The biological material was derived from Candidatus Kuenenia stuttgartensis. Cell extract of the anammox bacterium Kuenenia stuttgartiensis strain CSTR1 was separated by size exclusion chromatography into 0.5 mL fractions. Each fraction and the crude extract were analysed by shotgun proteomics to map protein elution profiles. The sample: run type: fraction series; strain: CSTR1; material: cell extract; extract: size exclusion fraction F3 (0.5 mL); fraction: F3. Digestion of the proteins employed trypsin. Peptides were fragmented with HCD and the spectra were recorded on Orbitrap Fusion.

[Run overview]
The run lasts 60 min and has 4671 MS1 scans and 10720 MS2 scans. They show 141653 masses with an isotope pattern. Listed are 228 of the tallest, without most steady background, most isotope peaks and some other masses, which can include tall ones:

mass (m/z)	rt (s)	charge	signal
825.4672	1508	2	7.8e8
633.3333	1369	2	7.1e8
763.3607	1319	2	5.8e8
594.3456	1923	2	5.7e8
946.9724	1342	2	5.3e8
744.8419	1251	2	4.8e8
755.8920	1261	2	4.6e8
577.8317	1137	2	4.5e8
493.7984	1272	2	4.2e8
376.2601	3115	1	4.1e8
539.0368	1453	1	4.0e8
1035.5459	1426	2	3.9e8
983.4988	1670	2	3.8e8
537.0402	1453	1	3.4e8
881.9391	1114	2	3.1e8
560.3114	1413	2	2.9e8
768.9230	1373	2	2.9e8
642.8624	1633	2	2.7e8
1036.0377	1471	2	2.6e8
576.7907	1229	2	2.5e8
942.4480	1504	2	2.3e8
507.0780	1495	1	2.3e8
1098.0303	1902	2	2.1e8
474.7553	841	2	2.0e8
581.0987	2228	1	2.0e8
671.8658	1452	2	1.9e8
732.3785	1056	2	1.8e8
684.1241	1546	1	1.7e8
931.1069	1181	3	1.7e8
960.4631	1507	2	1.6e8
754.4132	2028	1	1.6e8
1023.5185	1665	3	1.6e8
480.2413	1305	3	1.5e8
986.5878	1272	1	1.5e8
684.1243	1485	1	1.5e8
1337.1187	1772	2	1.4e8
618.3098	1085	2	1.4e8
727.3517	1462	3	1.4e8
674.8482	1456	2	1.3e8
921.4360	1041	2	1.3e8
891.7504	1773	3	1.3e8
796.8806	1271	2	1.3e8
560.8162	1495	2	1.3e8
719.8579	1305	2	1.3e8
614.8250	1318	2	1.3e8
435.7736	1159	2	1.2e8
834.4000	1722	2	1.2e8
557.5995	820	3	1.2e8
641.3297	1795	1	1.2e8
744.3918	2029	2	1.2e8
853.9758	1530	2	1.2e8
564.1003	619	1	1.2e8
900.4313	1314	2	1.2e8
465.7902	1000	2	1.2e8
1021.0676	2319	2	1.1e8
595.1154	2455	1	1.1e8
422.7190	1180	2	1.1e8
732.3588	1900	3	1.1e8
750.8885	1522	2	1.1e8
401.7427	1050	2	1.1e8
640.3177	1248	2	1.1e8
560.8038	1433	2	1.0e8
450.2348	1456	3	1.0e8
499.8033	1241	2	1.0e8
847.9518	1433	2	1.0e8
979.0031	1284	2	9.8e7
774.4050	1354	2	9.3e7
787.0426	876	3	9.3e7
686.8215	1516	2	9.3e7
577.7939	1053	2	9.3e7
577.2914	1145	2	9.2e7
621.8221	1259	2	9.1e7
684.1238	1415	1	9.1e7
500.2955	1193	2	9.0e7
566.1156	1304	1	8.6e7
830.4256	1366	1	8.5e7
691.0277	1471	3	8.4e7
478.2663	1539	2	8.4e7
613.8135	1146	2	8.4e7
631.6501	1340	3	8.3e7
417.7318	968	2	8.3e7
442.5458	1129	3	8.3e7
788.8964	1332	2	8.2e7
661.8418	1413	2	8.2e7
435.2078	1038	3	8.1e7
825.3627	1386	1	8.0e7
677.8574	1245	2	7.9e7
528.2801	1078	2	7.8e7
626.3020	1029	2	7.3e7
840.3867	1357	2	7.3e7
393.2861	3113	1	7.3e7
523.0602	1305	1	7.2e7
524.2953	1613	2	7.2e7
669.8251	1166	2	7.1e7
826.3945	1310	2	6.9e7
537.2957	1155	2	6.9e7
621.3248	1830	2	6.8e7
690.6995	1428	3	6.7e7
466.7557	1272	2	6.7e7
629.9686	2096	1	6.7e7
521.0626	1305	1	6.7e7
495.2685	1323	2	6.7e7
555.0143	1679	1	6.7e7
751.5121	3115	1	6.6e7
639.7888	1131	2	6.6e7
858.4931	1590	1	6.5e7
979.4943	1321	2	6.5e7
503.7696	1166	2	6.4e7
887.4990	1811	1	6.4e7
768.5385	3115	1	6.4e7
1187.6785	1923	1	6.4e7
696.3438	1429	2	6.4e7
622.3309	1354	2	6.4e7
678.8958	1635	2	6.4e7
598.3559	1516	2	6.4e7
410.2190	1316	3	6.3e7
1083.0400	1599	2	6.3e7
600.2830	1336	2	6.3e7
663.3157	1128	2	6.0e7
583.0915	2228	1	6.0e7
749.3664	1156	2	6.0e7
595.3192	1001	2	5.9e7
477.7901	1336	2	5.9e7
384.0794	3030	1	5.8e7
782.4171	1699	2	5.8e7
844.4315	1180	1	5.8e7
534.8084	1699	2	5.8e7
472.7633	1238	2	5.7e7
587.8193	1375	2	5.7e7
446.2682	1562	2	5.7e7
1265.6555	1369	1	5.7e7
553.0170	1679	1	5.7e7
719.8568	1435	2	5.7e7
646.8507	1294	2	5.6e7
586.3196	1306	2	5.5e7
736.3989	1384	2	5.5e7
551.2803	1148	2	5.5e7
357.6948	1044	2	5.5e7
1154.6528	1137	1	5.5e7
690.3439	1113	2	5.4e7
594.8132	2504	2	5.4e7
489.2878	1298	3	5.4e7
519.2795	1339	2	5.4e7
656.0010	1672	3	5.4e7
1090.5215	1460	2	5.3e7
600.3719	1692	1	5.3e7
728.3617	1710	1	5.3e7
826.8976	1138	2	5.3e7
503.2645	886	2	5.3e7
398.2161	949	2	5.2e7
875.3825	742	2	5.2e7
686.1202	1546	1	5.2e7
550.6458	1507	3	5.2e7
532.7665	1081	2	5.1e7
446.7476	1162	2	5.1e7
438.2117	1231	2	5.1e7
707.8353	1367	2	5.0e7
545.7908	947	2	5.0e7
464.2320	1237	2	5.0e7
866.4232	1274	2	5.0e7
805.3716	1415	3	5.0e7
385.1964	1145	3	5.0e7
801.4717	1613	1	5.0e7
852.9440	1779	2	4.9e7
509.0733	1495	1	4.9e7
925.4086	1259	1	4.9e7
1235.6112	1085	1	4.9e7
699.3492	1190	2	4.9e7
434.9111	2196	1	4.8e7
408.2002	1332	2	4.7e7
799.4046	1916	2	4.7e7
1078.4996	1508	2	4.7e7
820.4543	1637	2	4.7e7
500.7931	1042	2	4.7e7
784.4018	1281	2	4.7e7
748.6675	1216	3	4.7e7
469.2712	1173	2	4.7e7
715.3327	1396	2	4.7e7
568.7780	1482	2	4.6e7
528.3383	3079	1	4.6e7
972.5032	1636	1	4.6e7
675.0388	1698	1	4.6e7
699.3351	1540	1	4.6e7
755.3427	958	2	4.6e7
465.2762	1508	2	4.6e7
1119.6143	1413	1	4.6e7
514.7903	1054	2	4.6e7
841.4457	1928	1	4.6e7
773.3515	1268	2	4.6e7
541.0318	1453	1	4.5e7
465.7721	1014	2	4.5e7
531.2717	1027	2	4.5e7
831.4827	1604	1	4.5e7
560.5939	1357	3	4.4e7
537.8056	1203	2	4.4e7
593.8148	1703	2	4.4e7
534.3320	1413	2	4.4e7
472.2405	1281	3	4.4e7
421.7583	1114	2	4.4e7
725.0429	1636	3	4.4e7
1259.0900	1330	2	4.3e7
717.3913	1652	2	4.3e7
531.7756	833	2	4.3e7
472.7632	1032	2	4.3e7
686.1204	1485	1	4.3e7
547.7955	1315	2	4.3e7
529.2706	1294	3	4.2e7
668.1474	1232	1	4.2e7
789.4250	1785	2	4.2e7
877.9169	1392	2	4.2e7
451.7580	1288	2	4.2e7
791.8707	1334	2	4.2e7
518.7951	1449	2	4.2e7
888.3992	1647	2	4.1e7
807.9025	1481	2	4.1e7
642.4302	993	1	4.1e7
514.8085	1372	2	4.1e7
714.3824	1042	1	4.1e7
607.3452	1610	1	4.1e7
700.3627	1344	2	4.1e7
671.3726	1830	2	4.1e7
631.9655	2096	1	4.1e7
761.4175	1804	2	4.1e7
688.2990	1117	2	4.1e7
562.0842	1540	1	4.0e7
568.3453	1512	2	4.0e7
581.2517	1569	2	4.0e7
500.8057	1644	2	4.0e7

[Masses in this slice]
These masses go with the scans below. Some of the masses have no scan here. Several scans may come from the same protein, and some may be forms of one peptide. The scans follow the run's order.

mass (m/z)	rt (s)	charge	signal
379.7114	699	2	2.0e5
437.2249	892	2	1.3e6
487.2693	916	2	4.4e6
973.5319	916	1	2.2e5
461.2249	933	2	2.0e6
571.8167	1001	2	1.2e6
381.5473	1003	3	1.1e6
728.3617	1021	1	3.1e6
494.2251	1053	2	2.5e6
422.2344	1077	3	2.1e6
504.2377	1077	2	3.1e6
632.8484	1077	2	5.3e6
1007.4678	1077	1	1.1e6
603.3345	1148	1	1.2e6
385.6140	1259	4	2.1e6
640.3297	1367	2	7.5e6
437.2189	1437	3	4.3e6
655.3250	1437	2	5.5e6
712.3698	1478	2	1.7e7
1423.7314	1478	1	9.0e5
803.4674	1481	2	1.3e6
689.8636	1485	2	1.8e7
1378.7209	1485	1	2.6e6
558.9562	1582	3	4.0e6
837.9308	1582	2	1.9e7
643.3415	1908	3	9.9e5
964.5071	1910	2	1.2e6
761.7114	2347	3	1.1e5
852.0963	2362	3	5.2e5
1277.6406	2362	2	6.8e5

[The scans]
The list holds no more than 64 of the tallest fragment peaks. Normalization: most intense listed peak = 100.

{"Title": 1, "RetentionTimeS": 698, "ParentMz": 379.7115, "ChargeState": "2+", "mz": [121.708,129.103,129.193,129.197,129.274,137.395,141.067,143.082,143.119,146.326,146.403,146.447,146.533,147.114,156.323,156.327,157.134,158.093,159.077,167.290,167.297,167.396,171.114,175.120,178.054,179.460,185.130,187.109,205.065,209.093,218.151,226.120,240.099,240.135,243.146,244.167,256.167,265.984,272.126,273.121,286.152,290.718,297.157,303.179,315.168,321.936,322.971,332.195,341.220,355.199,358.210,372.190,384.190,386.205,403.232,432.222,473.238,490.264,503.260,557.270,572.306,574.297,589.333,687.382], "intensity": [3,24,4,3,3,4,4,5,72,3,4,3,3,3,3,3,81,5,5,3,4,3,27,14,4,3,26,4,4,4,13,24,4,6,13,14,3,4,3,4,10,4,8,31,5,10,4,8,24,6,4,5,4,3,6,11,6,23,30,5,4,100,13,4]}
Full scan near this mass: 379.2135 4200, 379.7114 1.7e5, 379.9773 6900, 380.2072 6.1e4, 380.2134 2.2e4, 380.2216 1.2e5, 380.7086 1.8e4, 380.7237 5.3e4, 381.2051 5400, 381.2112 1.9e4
Matches:
* ALAAEQR, confident
Fragment annotation: AA internal 143.082 | a2 157.134 | y1-NH3 158.093 | y1 175.120 | b2 185.130 | b3 256.167 | AAE internal 272.126 | y2-NH3 286.152 | y2 303.179 | y3 432.222 | y4 503.260 | y5-NH3 557.270 | y5 574.297 | y6 687.382

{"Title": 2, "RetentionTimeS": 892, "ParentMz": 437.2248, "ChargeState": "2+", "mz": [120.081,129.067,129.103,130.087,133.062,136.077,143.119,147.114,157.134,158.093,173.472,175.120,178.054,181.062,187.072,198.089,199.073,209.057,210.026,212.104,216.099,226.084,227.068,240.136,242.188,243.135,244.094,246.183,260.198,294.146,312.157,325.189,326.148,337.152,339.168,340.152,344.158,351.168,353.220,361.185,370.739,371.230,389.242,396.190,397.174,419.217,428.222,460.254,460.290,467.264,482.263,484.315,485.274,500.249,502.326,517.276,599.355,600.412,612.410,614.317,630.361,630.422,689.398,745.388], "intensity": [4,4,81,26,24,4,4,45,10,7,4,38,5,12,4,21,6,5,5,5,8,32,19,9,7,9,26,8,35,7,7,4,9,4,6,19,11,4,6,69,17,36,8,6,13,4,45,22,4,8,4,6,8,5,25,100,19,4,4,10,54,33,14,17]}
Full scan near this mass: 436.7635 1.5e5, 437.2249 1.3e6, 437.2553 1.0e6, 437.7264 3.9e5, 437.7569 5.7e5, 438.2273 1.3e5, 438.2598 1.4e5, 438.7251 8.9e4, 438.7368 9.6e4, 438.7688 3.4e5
Matches:
* QDLGVGER, confident
Fragment annotation: y1-NH3 158.093 | y1 175.120 | GE internal 187.072 | a2 216.099 | b2-H2O 226.084 | b2-NH3 227.068 | b2 244.094 | b3-H2O 339.168 | b3-NH3 340.152 | y3-NH3 344.158 | y3 361.185 | b4-H2O 396.190 | b4-NH3 397.174 | precursor-H2O++ 428.222 | y4 460.254 | y5-NH3 500.249 | y5 517.276 | y6 630.361 | y7 745.388

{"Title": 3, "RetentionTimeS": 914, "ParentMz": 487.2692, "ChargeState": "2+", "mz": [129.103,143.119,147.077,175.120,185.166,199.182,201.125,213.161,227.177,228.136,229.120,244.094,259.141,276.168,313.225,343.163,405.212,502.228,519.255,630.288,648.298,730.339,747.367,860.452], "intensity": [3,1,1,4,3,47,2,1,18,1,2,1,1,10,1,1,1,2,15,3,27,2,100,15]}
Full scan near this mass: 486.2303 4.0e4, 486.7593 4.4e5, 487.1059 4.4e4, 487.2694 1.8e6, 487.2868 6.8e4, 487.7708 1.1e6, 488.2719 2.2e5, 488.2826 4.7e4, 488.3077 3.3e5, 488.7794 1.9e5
Matches:
* IIVENETR, confident
Fragment annotation: y1 175.120 | IV-CO internal 185.166 | a2 199.182 | VE-CO internal 201.125 | IV internal 213.161 | b2 227.177 | VE internal 229.120 | EN internal 244.094 | y2-NH3 259.141 | y2 276.168 | VEN internal 343.163 | y3 405.212 | y4-NH3 502.228 | y4 519.255 | y5-H2O 630.288 | y5 648.298 | y6-NH3 730.339 | y6 747.367 | y7 860.452

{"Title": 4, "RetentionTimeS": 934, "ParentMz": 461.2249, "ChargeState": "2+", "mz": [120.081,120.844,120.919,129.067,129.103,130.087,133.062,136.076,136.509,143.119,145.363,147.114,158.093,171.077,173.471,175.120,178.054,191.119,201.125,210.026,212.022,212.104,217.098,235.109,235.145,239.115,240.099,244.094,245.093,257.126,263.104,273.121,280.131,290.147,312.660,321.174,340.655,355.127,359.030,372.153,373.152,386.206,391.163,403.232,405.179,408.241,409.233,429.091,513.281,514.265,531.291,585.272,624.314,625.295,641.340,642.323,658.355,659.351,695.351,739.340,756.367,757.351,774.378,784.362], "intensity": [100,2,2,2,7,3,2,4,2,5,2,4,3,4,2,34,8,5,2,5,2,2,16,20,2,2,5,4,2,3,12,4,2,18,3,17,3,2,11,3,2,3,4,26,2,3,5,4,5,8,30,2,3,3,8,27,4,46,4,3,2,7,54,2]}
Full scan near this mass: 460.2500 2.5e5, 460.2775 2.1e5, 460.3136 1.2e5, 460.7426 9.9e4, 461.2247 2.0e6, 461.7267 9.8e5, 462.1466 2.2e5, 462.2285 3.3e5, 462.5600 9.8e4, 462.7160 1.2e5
Matches:
* FDQQLDR, confident
Fragment annotation: F immonium 120.081 | y1-NH3 158.093 | y1 175.120 | a2 235.109 | DQ internal 244.094 | b2-H2O 245.093 | QQ internal 257.126 | b2 263.104 | y2-NH3 273.121 | y2 290.147 | y5-H2O++ 321.174 | DQQ internal 372.153 | b3-H2O 373.152 | y3-NH3 386.206 | b3 391.163 | y3 403.232 | y4-H2O 513.281 | y4-NH3 514.265 | y4 531.291 | y5-H2O 641.340 | y5-NH3 642.323 | y5 659.351 | y6-H2O 756.367 | y6-NH3 757.351 | y6 774.378

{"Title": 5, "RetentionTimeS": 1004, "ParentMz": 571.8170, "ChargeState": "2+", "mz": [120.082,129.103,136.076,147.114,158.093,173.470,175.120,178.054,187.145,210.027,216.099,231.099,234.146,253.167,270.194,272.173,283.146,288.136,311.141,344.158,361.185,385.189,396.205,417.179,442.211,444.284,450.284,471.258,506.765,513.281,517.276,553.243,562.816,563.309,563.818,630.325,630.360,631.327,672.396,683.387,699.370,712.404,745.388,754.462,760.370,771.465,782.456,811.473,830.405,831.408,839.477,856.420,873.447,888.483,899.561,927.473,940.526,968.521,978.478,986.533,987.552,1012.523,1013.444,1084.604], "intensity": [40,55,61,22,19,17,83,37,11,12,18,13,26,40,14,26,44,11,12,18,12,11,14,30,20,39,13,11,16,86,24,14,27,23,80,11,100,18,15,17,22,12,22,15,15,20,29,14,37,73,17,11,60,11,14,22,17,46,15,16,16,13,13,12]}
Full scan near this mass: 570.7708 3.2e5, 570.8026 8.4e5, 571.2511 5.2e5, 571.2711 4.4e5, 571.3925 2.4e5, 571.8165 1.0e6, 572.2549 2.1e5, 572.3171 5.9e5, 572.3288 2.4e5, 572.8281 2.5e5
Relative to scan 2, the neutral mass is about 269.18 Da heavier. Shared peaks include scan 2's y1, y3, y5, y6 and y7. Moved by the same mass: scan 2's b2 to 513.281 (b4 here).
Matches:
* LRQDLGVGER, confident
Fragment annotation: y1-NH3 158.093 | y1 175.120 | b2-NH3 253.167 | b2 270.194 | y3-NH3 344.158 | y3 361.185 | y9-NH3++ 506.765 | b4 513.281 | y5 517.276 | precursor-H2O++ 562.816 | precursor-NH3++ 563.309 | y6 630.360 | b6 683.387 | y7 745.388 | a7 754.462 | b7 782.456 | b8 839.477 | y8-NH3 856.420 | y8 873.447 | a9 940.526 | b9 968.521 | y9-NH3 1012.523

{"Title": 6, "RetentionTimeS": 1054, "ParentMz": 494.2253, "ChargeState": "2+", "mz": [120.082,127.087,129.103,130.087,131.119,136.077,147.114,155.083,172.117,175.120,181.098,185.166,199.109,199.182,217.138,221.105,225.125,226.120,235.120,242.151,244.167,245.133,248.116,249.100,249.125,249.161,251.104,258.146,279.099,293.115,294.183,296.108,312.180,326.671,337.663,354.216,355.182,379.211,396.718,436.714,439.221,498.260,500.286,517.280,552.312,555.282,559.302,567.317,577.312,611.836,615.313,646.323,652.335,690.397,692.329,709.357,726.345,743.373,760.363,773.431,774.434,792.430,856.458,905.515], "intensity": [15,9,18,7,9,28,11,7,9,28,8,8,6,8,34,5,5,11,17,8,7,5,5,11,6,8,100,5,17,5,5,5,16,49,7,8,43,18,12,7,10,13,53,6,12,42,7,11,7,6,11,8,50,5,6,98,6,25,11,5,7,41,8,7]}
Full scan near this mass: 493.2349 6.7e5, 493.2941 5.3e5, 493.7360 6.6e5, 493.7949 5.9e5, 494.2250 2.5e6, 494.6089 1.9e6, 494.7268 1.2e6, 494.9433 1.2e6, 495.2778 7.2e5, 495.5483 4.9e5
Matches:
* DYGPGWHR, confident
Fragment annotation: GP-CO internal 127.087 | Y immonium 136.077 | GP internal 155.083 | y1 175.120 | a2 251.104 | b2 279.099 | y2 312.180 | y5++ 326.671 | y6++ 355.182 | y7++ 436.714 | y3 498.260 | y4 555.282 | y5 652.335 | y6-NH3 692.329 | y6 709.357
Further peaks fit a co-eluting peptide: IQHPTLPQKYEK [z=3] - y1 147.114 | b2 242.151 | b3 379.211 | y3 439.221 | y4 567.317 | b5 577.312 | b6 690.397 | y6 792.430 | y7 905.515

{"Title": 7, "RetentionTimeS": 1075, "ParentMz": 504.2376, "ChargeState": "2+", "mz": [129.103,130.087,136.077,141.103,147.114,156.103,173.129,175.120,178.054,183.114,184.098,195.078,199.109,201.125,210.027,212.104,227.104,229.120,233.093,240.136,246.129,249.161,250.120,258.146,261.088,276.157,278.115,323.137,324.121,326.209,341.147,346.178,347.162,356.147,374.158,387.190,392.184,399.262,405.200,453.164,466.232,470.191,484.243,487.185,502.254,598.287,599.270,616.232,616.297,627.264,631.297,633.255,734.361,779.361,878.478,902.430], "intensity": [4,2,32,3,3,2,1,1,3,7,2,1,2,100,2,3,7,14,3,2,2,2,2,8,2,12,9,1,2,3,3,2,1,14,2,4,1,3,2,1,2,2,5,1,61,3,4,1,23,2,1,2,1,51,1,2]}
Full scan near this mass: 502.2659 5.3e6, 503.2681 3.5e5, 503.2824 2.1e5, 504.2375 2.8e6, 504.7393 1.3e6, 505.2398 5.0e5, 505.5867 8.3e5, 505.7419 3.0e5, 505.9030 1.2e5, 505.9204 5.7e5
Matches:
* DLYNPEEK, confident
Fragment annotation: y1-H2O 129.103 | y1-NH3 130.087 | Y immonium 136.077 | y1 147.114 | PE-CO internal 199.109 | a2 201.125 | NP internal 212.104 | PE internal 227.104 | b2 229.120 | YN-CO internal 250.120 | y2-H2O 258.146 | y2 276.157 | YN internal 278.115 | NPE-H2O internal 323.137 | NPE internal 341.147 | PEE internal 356.147 | y3-H2O 387.190 | b3 392.184 | y3 405.200 | NPEE internal 470.191 | y4-H2O 484.243 | y4 502.254 | y5-H2O 598.287 | y5-NH3 599.270 | y5 616.297 | y6 779.361

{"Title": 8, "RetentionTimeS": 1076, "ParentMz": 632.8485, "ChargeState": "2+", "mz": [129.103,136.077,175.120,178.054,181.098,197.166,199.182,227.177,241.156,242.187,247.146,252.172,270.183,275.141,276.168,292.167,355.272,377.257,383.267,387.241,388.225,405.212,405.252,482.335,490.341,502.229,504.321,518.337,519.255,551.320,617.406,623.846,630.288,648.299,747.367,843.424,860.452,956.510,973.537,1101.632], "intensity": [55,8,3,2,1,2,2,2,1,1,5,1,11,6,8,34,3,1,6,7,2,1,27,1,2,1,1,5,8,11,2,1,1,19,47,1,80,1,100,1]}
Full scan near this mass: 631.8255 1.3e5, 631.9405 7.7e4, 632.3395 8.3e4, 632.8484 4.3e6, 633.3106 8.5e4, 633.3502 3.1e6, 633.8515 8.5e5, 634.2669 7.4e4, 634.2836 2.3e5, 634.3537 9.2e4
Against scan 3, the neutral mass is about 291.16 Da heavier. Shared peaks include scan 3's y1, y2, y3, y4, y5, y6 and y7. Moved by the same mass: scan 3's b2 to 518.337 (b4 here).
Matches:
* YKIIVENETR, confident
Fragment annotation: Y immonium 136.077 | y1 175.120 | II-CO internal 199.182 | II internal 227.177 | KI internal 242.187 | b2-NH3 275.141 | y2 276.168 | b2 292.167 | KII internal 355.272 | a3 377.257 | b3-H2O 387.241 | b3-NH3 388.225 | y3 405.212 | b3 405.252 | a4 490.341 | y4-NH3 502.229 | b4 518.337 | y4 519.255 | y9++ 551.320 | b5 617.406 | precursor-H2O++ 623.846 | y5-H2O 630.288 | y5 648.299 | y6 747.367 | y7-NH3 843.424 | y7 860.452 | y8-NH3 956.510 | y8 973.537 | y9 1101.632

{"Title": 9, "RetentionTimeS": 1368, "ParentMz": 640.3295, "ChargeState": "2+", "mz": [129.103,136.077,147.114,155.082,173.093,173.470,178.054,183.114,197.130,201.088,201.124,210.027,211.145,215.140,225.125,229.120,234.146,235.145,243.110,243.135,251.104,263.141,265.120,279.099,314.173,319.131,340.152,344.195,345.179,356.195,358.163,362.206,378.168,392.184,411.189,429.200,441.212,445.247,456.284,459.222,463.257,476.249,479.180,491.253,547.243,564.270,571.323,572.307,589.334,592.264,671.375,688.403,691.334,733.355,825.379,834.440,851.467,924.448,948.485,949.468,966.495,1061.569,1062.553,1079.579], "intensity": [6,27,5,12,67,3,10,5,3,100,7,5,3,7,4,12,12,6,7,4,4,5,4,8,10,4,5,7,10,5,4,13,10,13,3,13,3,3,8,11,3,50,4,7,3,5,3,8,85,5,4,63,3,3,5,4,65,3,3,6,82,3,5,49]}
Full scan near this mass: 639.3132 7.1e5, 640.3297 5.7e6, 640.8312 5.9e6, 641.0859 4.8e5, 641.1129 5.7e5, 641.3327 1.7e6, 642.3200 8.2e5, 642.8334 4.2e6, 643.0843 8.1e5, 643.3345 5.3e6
Matches:
* AELDYVLNQSK, confident
Fragment annotation: y1-H2O 129.103 | Y immonium 136.077 | y1 147.114 | a2 173.093 | b2 201.088 | LD-CO internal 201.124 | EL-CO internal 215.140 | EL-H2O internal 225.125 | LD internal 229.120 | y2 234.146 | YV-CO internal 235.145 | NQ internal 243.110 | EL internal 243.135 | DY-CO internal 251.104 | YV internal 263.141 | DY internal 279.099 | b3 314.173 | ELD-H2O internal 340.152 | y3-H2O 344.195 | y3-NH3 345.179 | LNQ internal 356.195 | ELD internal 358.163 | y3 362.206 | DYV internal 378.168 | LDY internal 392.184 | b4-H2O 411.189 | b4 429.200 | y4-NH3 459.222 | y4 476.249 | LDYV internal 491.253 | a5 564.270 | y5-H2O 571.323 | y5-NH3 572.307 | y5 589.334 | b5 592.264 | y6-NH3 671.375 | y6 688.403 | b6 691.334 | y7-NH3 834.440 | y7 851.467 | y8-H2O 948.485 | y8-NH3 949.468 | y8 966.495 | y9-H2O 1061.569 | y9-NH3 1062.553 | y9 1079.579

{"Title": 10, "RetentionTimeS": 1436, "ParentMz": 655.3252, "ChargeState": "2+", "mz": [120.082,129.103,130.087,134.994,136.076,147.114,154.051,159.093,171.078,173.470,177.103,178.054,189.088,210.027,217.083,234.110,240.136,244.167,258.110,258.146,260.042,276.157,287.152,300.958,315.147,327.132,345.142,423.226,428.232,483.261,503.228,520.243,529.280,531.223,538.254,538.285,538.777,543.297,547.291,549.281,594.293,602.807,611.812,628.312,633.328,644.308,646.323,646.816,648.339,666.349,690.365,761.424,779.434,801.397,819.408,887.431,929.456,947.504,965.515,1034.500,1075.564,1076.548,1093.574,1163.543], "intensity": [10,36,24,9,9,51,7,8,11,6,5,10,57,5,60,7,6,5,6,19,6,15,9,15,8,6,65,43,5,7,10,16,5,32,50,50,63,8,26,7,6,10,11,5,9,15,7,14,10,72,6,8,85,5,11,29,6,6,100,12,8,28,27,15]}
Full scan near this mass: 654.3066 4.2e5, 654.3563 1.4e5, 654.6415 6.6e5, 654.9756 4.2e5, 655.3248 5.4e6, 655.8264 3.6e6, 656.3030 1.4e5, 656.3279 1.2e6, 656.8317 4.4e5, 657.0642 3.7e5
Matches:
* SEQWLKDFEK, confident
Fragment annotation: F immonium 120.082 | y1-H2O 129.103 | y1-NH3 130.087 | y1 147.114 | W immonium 159.093 | a2 189.088 | b2 217.083 | EQ internal 258.110 | y2-H2O 258.146 | y2 276.157 | QW-CO internal 287.152 | QW internal 315.147 | b3-H2O 327.132 | b3 345.142 | y3 423.226 | QWL internal 428.232 | y7++ 483.261 | a4 503.228 | y4-H2O 520.243 | b4 531.223 | y4 538.254 | y8-H2O++ 538.285 | y8-NH3++ 538.777 | WLKD internal 543.297 | y8++ 547.291 | y9-H2O++ 602.807 | y9++ 611.812 | b5 644.308 | precursor-H2O++ 646.323 | precursor-NH3++ 646.816 | y5-H2O 648.339 | y5 666.349 | y6-H2O 761.424 | y6 779.434 | b7 887.431 | y7-H2O 947.504 | y7 965.515 | b8 1034.500 | y8-H2O 1075.564 | y8-NH3 1076.548 | y8 1093.574 | b9 1163.543

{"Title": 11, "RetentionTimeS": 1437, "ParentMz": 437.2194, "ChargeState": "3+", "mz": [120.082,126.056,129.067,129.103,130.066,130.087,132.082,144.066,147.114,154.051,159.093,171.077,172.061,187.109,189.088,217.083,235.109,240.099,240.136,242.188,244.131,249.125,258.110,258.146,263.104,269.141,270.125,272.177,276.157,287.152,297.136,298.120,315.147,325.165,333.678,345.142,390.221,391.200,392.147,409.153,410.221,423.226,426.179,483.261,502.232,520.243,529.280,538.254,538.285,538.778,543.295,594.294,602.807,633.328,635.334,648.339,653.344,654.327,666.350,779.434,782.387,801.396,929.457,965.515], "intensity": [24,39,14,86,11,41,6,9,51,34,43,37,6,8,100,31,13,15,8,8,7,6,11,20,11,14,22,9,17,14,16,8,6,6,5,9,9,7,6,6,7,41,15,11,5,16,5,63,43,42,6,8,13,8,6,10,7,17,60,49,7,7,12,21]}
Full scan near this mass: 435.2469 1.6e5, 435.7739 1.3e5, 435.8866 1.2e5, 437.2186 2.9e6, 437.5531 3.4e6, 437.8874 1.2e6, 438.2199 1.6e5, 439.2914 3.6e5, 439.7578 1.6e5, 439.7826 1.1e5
Same neutral mass as scan 10, in a different charge state and at about the same time. The peaks in common include scan 10's y1, y2, y3, y4, y5, y6, y7 and y7++.
Matches:
* SEQWLKDFEK, confident
Fragment annotation: F immonium 120.082 | y1-H2O 129.103 | y1-NH3 130.087 | y1 147.114 | W immonium 159.093 | a2 189.088 | b2 217.083 | DF-CO internal 235.109 | EQ-H2O internal 240.099 | LK internal 242.188 | KD internal 244.131 | EQ internal 258.110 | y2-H2O 258.146 | DF internal 263.104 | y2 276.157 | QW-CO internal 287.152 | QW internal 315.147 | y5-NH3++ 325.165 | y5++ 333.678 | b3 345.142 | y6++ 390.221 | KDF internal 391.200 | DFE internal 392.147 | y3 423.226 | y7++ 483.261 | y4-H2O 520.243 | y4 538.254 | y8-H2O++ 538.285 | y8-NH3++ 538.778 | WLKD internal 543.295 | y9-H2O++ 602.807 | y5-H2O 648.339 | y5 666.350 | y6 779.434 | y7 965.515

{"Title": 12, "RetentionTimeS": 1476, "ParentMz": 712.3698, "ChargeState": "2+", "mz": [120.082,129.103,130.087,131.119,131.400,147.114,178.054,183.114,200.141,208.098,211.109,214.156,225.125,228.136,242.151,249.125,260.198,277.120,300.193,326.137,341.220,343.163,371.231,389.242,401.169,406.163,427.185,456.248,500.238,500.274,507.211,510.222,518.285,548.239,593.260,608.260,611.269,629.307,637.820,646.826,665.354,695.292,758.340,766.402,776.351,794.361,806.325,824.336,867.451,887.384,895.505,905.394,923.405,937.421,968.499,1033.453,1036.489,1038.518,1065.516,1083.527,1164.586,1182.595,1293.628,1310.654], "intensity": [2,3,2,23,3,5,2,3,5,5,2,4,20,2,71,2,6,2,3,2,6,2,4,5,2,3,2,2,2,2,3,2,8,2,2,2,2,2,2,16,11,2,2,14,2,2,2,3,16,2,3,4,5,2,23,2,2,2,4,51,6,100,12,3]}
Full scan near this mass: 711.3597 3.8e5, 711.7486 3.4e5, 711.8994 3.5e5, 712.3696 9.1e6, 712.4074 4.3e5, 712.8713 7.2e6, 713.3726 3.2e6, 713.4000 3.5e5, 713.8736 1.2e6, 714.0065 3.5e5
Matches:
* IQVDTTTFEEIK, confident
Fragment annotation: F immonium 120.082 | y1-H2O 129.103 | y1-NH3 130.087 | y1 147.114 | QV-CO internal 200.141 | a2 214.156 | b2-NH3 225.125 | QV internal 228.136 | b2 242.151 | TF internal 249.125 | y2 260.198 | FE internal 277.120 | b3 341.220 | QVD internal 343.163 | y3-H2O 371.231 | y3 389.242 | FEE internal 406.163 | b4 456.248 | y4-H2O 500.274 | TFEE internal 507.211 | y4 518.285 | y11-H2O++ 646.826 | y5 665.354 | y6 766.402 | y7 867.451 | y8 968.499 | y9-H2O 1065.516 | y9 1083.527 | y10-H2O 1164.586 | y10 1182.595 | y11-NH3 1293.628 | y11 1310.654

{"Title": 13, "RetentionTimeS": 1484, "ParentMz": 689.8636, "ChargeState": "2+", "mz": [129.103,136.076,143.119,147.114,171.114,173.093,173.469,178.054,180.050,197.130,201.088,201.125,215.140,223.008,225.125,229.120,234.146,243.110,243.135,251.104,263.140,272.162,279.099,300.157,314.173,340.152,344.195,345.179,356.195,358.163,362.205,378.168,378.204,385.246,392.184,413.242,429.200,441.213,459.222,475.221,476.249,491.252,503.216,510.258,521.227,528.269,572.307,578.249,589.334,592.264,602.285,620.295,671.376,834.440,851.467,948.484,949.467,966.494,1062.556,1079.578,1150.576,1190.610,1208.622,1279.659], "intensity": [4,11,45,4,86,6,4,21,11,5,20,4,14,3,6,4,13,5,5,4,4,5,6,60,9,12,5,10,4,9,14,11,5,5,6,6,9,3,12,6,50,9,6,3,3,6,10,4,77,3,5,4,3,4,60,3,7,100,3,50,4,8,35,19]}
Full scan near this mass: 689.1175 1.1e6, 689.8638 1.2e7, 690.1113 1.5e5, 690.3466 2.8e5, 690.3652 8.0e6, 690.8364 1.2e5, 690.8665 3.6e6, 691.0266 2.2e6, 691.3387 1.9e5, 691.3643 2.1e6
Relative to scan 9, this peptide measures about 99.07 Da heavier. Recurring here: that scan's y1, y2, y3, y4, y5, y7, y8 and y9. Moved by the same mass: that scan's b2 to 300.157 (b3 here), b3 to 413.242 (b4 here), b4 to 528.269 (b5 here).
Matches:
* VAELDYVLNQSK, confident
Fragment annotation: y1-H2O 129.103 | Y immonium 136.076 | a2 143.119 | y1 147.114 | b2 171.114 | AE-CO internal 173.093 | AE internal 201.088 | LD-CO internal 201.125 | EL-CO internal 215.140 | EL-H2O internal 225.125 | LD internal 229.120 | y2 234.146 | NQ internal 243.110 | EL internal 243.135 | DY-CO internal 251.104 | YV internal 263.140 | a3 272.162 | DY internal 279.099 | b3 300.157 | AEL internal 314.173 | ELD-H2O internal 340.152 | y3-H2O 344.195 | y3-NH3 345.179 | LNQ internal 356.195 | ELD internal 358.163 | y3 362.205 | DYV internal 378.168 | a4 385.246 | LDY internal 392.184 | b4 413.242 | AELD internal 429.200 | y4-NH3 459.222 | y4 476.249 | LDYV internal 491.252 | b5-H2O 510.258 | ELDY internal 521.227 | b5 528.269 | y5-NH3 572.307 | y5 589.334 | y6-NH3 671.376 | y7-NH3 834.440 | y7 851.467 | y8-H2O 948.484 | y8-NH3 949.467 | y8 966.494 | y9-NH3 1062.556 | y9 1079.578 | y10-H2O 1190.610 | y10 1208.622 | y11 1279.659

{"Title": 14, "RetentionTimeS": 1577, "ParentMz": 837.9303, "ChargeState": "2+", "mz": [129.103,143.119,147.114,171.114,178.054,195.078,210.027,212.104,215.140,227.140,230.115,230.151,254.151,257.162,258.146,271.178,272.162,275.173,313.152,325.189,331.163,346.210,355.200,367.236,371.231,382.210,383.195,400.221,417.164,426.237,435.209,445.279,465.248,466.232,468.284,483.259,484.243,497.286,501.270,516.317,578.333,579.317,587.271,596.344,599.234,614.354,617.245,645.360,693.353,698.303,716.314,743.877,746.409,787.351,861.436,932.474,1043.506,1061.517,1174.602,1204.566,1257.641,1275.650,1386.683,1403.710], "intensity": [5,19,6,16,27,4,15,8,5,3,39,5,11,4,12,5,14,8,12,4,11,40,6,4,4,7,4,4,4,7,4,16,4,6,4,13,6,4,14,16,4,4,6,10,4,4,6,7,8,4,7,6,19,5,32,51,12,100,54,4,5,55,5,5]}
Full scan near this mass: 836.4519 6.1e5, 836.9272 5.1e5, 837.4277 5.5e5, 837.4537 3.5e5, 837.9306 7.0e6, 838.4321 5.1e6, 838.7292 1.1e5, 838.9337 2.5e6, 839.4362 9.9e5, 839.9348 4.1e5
Matches:
* GITQTIEADTEAVAQK, confident
Fragment annotation: y1-H2O 129.103 | a2 143.119 | y1 147.114 | b2 171.114 | TQ-H2O internal 212.104 | IT internal 215.140 | TQ internal 230.115 | b3-H2O 254.151 | y2-H2O 257.162 | y2-NH3 258.146 | b3 272.162 | y2 275.173 | TQT-H2O internal 313.152 | TQT internal 331.163 | y3 346.210 | b4-H2O 382.210 | b4-NH3 383.195 | b4 400.221 | EADT internal 417.164 | y4 445.279 | b5-H2O 483.259 | b5-NH3 484.243 | b5 501.270 | y5 516.317 | b6-H2O 596.344 | b6 614.354 | y6 645.360 | y13-H2O++ 693.353 | y14-H2O++ 743.877 | y7 746.409 | y8 861.436 | y9 932.474 | y10-H2O 1043.506 | y10 1061.517 | y11 1174.602 | y12-H2O 1257.641 | y12 1275.650 | y13-NH3 1386.683 | y13 1403.710

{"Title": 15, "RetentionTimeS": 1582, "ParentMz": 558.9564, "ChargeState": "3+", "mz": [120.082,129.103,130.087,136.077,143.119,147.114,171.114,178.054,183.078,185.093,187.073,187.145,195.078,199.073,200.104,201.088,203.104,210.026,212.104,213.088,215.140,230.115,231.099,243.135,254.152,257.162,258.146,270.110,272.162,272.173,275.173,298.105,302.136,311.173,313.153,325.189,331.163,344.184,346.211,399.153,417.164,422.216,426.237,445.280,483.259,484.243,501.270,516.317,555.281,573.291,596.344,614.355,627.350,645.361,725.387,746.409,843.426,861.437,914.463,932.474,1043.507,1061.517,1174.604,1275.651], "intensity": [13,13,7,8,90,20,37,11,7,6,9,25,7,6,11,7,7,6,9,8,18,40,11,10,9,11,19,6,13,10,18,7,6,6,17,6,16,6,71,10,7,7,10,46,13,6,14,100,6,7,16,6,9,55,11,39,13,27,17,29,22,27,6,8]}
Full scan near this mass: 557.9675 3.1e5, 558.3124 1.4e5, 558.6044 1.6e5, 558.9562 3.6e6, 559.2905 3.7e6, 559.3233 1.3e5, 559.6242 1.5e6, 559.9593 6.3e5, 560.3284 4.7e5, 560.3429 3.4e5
Same neutral mass as scan 14, in a different charge state and at about the same time. The peaks in common include that scan's y5, y6, y7, y8, y9, y10, y11 and y12.
Matches:
* GITQTIEADTEAVAQK, confident
Fragment annotation: y1-H2O 129.103 | y1-NH3 130.087 | a2 143.119 | y1 147.114 | b2 171.114 | EA-H2O internal 183.078 | AD internal 187.073 | IT-CO internal 187.145 | AQ internal 200.104 | EA internal 201.088 | TE-CO internal 203.104 | TQ-H2O internal 212.104 | TE-H2O internal 213.088 | IT internal 215.140 | TQ internal 230.115 | TE internal 231.099 | IE internal 243.135 | b3-H2O 254.152 | y2-H2O 257.162 | y2-NH3 258.146 | b3 272.162 | y2 275.173 | TEA internal 302.136 | TQT-H2O internal 313.153 | TQT internal 331.163 | TIE internal 344.184 | y3 346.211 | EADT internal 417.164 | y8-H2O++ 422.216 | y4 445.280 | b5-H2O 483.259 | b5-NH3 484.243 | b5 501.270 | y5 516.317 | b6-H2O 596.344 | b6 614.355 | y6-H2O 627.350 | y6 645.361 | b7-H2O 725.387 | y7 746.409 | y8-H2O 843.426 | y8 861.437 | y9-H2O 914.463 | y9 932.474 | y10-H2O 1043.507 | y10 1061.517 | y11 1174.604 | y12 1275.651

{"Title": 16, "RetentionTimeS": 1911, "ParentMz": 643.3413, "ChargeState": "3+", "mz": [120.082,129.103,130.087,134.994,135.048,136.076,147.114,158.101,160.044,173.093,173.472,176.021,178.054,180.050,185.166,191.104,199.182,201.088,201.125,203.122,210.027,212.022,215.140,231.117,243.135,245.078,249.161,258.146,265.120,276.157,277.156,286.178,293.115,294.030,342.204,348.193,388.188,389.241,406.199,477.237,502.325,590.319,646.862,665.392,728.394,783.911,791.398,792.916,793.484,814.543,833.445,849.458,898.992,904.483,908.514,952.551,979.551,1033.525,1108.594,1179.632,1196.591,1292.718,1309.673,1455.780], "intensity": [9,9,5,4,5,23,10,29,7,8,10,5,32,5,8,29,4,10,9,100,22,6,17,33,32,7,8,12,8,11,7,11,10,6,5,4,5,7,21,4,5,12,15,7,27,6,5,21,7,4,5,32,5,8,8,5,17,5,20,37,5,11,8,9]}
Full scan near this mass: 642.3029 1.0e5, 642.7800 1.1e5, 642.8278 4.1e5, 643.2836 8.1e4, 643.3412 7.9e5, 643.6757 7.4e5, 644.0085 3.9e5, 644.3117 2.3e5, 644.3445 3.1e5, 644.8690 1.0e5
Matches:
* MVIEYLAEADKYLIEK, confident
Fragment annotation: y1-H2O 129.103 | y1-NH3 130.087 | Y immonium 136.076 | y1 147.114 | AE-CO internal 173.093 | AE internal 201.088 | a2 203.122 | IE-CO internal 215.140 | b2 231.117 | IE internal 243.135 | YL-CO internal 249.161 | y2-H2O 258.146 | EY-CO internal 265.120 | y2 276.157 | YL internal 277.156 | EY internal 293.115 | VIE internal 342.204 | YLA internal 348.193 | IEY-H2O internal 388.188 | y3 389.241 | IEY internal 406.199 | EYLA internal 477.237 | y4 502.325 | y10++ 590.319 | y11++ 646.862 | y5 665.392 | y12++ 728.394 | y13-H2O++ 783.911 | y13++ 792.916 | y6 793.484 | y14++ 849.458 | y15++ 898.992 | y7 908.514 | y8 979.551 | y9 1108.594 | y10 1179.632 | y11 1292.718 | y12 1455.780

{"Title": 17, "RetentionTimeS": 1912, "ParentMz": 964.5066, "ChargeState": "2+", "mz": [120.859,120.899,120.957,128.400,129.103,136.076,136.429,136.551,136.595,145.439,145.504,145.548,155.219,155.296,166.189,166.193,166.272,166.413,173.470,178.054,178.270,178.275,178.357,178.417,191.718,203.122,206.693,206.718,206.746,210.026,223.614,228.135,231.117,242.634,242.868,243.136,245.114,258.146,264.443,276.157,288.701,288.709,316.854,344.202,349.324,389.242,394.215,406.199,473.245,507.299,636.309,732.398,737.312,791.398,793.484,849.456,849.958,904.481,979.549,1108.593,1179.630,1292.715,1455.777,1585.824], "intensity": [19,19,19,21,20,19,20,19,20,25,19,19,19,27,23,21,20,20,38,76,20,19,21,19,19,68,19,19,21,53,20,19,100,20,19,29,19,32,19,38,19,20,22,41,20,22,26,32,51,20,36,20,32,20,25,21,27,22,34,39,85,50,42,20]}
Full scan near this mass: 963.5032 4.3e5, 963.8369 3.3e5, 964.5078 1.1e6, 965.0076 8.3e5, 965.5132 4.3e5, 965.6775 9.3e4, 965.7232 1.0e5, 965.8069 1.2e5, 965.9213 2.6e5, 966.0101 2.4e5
The same neutral mass as scan 16, in a different charge state and at about the same time. The peaks in common include scan 16's y3, y6, y8, y9, y10, y11, y12 and y14++.
Matches:
* MVIEYLAEADKYLIEK, confident
Fragment annotation: y1-H2O 129.103 | Y immonium 136.076 | a2 203.122 | b2 231.117 | y2-H2O 258.146 | y2 276.157 | b3 344.202 | y3 389.242 | IEY internal 406.199 | b4 473.245 | b5 636.309 | y6 793.484 | y14++ 849.456 | y14++ iso1 849.958 | y8 979.549 | y9 1108.593 | y10 1179.630 | y11 1292.715 | y12 1455.777

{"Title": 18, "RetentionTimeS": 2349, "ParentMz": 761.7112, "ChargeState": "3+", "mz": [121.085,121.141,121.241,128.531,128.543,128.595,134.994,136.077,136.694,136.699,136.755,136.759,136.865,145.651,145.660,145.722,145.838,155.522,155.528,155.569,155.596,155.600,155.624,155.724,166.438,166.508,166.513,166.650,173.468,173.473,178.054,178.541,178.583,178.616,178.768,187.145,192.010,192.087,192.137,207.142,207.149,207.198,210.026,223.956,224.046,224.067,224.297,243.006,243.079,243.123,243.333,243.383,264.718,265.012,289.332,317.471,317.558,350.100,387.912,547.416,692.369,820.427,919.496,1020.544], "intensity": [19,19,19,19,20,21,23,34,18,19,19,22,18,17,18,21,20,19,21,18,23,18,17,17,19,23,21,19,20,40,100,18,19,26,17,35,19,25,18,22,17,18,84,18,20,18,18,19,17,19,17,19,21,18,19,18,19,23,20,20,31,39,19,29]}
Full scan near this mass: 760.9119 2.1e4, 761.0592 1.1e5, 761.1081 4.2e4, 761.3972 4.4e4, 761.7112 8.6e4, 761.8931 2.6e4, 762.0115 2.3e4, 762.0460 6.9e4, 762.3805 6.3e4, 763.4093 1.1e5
Matches:
* TIDQWDLYDITVQTLEMAK, tentative
Fragment annotation: Y immonium 136.077 | a2 187.145 | y6 692.369 | y7 820.427 | y8 919.496 | y9 1020.544

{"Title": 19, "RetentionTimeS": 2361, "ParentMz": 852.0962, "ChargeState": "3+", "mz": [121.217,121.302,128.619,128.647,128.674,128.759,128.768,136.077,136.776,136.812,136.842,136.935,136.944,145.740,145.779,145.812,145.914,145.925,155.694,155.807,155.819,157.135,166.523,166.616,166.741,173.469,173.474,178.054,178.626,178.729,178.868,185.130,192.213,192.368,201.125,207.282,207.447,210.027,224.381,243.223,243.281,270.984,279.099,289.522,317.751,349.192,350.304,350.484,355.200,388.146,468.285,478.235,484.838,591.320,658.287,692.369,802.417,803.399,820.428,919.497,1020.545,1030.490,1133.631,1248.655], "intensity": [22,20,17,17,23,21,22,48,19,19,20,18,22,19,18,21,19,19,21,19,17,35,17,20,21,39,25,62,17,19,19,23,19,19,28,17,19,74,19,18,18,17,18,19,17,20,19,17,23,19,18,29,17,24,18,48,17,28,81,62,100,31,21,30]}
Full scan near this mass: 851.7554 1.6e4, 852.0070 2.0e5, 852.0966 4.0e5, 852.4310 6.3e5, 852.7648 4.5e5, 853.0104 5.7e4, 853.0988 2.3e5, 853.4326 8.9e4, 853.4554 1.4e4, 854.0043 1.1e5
Matches:
* AISTIDQWDLYDITVQTLEMAK, confident
Fragment annotation: Y immonium 136.077 | a2 157.135 | b2 185.130 | y2-NH3 201.125 | YD internal 279.099 | y3 349.192 | b4-H2O 355.200 | b5-H2O 468.285 | y4 478.235 | y5 591.320 | y6 692.369 | y7-H2O 802.417 | y7-NH3 803.399 | y7 820.428 | y8 919.497 | y9 1020.545 | b9 1030.490 | y10 1133.631 | y11 1248.655

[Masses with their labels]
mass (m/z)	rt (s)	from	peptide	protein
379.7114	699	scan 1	ALAAEQR	SPFH domain / Band 7 family protein (Q1PZW5)
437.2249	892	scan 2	QDLGVGER	SPFH domain / Band 7 family protein (Q1PZW5)
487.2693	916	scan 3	IIVENETR	SPFH domain / Band 7 family protein (Q1PZW5)
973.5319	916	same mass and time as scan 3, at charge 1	IIVENETR	SPFH domain / Band 7 family protein (Q1PZW5)
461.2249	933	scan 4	FDQQLDR	SPFH domain / Band 7 family protein (Q1PZW5)
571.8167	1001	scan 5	LRQDLGVGER	SPFH domain / Band 7 family protein (Q1PZW5)
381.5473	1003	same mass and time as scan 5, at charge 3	LRQDLGVGER	SPFH domain / Band 7 family protein (Q1PZW5)
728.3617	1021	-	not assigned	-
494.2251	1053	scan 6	DYGPGWHR	SPFH domain / Band 7 family protein (Q1PZW5)
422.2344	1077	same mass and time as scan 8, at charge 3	YKIIVENETR	SPFH domain / Band 7 family protein (Q1PZW5)
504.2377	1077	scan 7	DLYNPEEK	SPFH domain / Band 7 family protein (Q1PZW5)
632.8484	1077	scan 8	YKIIVENETR	SPFH domain / Band 7 family protein (Q1PZW5)
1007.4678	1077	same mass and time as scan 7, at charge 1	DLYNPEEK	SPFH domain / Band 7 family protein (Q1PZW5)
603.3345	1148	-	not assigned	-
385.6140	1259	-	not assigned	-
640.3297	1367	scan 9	AELDYVLNQSK	SPFH domain / Band 7 family protein (Q1PZW5)
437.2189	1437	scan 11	SEQWLKDFEK	SPFH domain / Band 7 family protein (Q1PZW5)
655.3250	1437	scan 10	SEQWLKDFEK	SPFH domain / Band 7 family protein (Q1PZW5)
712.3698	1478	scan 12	IQVDTTTFEEIK	SPFH domain / Band 7 family protein (Q1PZW5)
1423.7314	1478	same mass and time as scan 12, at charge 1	IQVDTTTFEEIK	SPFH domain / Band 7 family protein (Q1PZW5)
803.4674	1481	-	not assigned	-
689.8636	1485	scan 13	VAELDYVLNQSK	SPFH domain / Band 7 family protein (Q1PZW5)
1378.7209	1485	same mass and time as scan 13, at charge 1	VAELDYVLNQSK	SPFH domain / Band 7 family protein (Q1PZW5)
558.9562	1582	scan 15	GITQTIEADTEAVAQK	SPFH domain / Band 7 family protein (Q1PZW5)
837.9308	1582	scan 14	GITQTIEADTEAVAQK	SPFH domain / Band 7 family protein (Q1PZW5)
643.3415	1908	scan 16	MVIEYLAEADKYLIEK	SPFH domain / Band 7 family protein (Q1PZW5)
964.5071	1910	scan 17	MVIEYLAEADKYLIEK	SPFH domain / Band 7 family protein (Q1PZW5)
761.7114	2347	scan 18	TIDQWDLYDITVQTLEMAK (uncertain)	SPFH domain / Band 7 family protein (Q1PZW5), if the peptide is right
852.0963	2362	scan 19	AISTIDQWDLYDITVQTLEMAK	SPFH domain / Band 7 family protein (Q1PZW5)
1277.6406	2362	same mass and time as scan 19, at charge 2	AISTIDQWDLYDITVQTLEMAK	SPFH domain / Band 7 family protein (Q1PZW5)

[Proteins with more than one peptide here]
- Scans 1, 2, 3, 4, 5, 6, 7, 8, 9, 10, 11, 12, 13, 14, 15, 16, 17 and 19: 15 peptides of SPFH domain / Band 7 family protein (KsCSTR_06140, Q1PZW5, Kuenenia stuttgartiensis). These scans cover residues 56-85, 126-145, 159-166, 198-204, 211-245, 264-279, 363-374 and 391-400 of its 411 residues. Scan 18 may belong here too.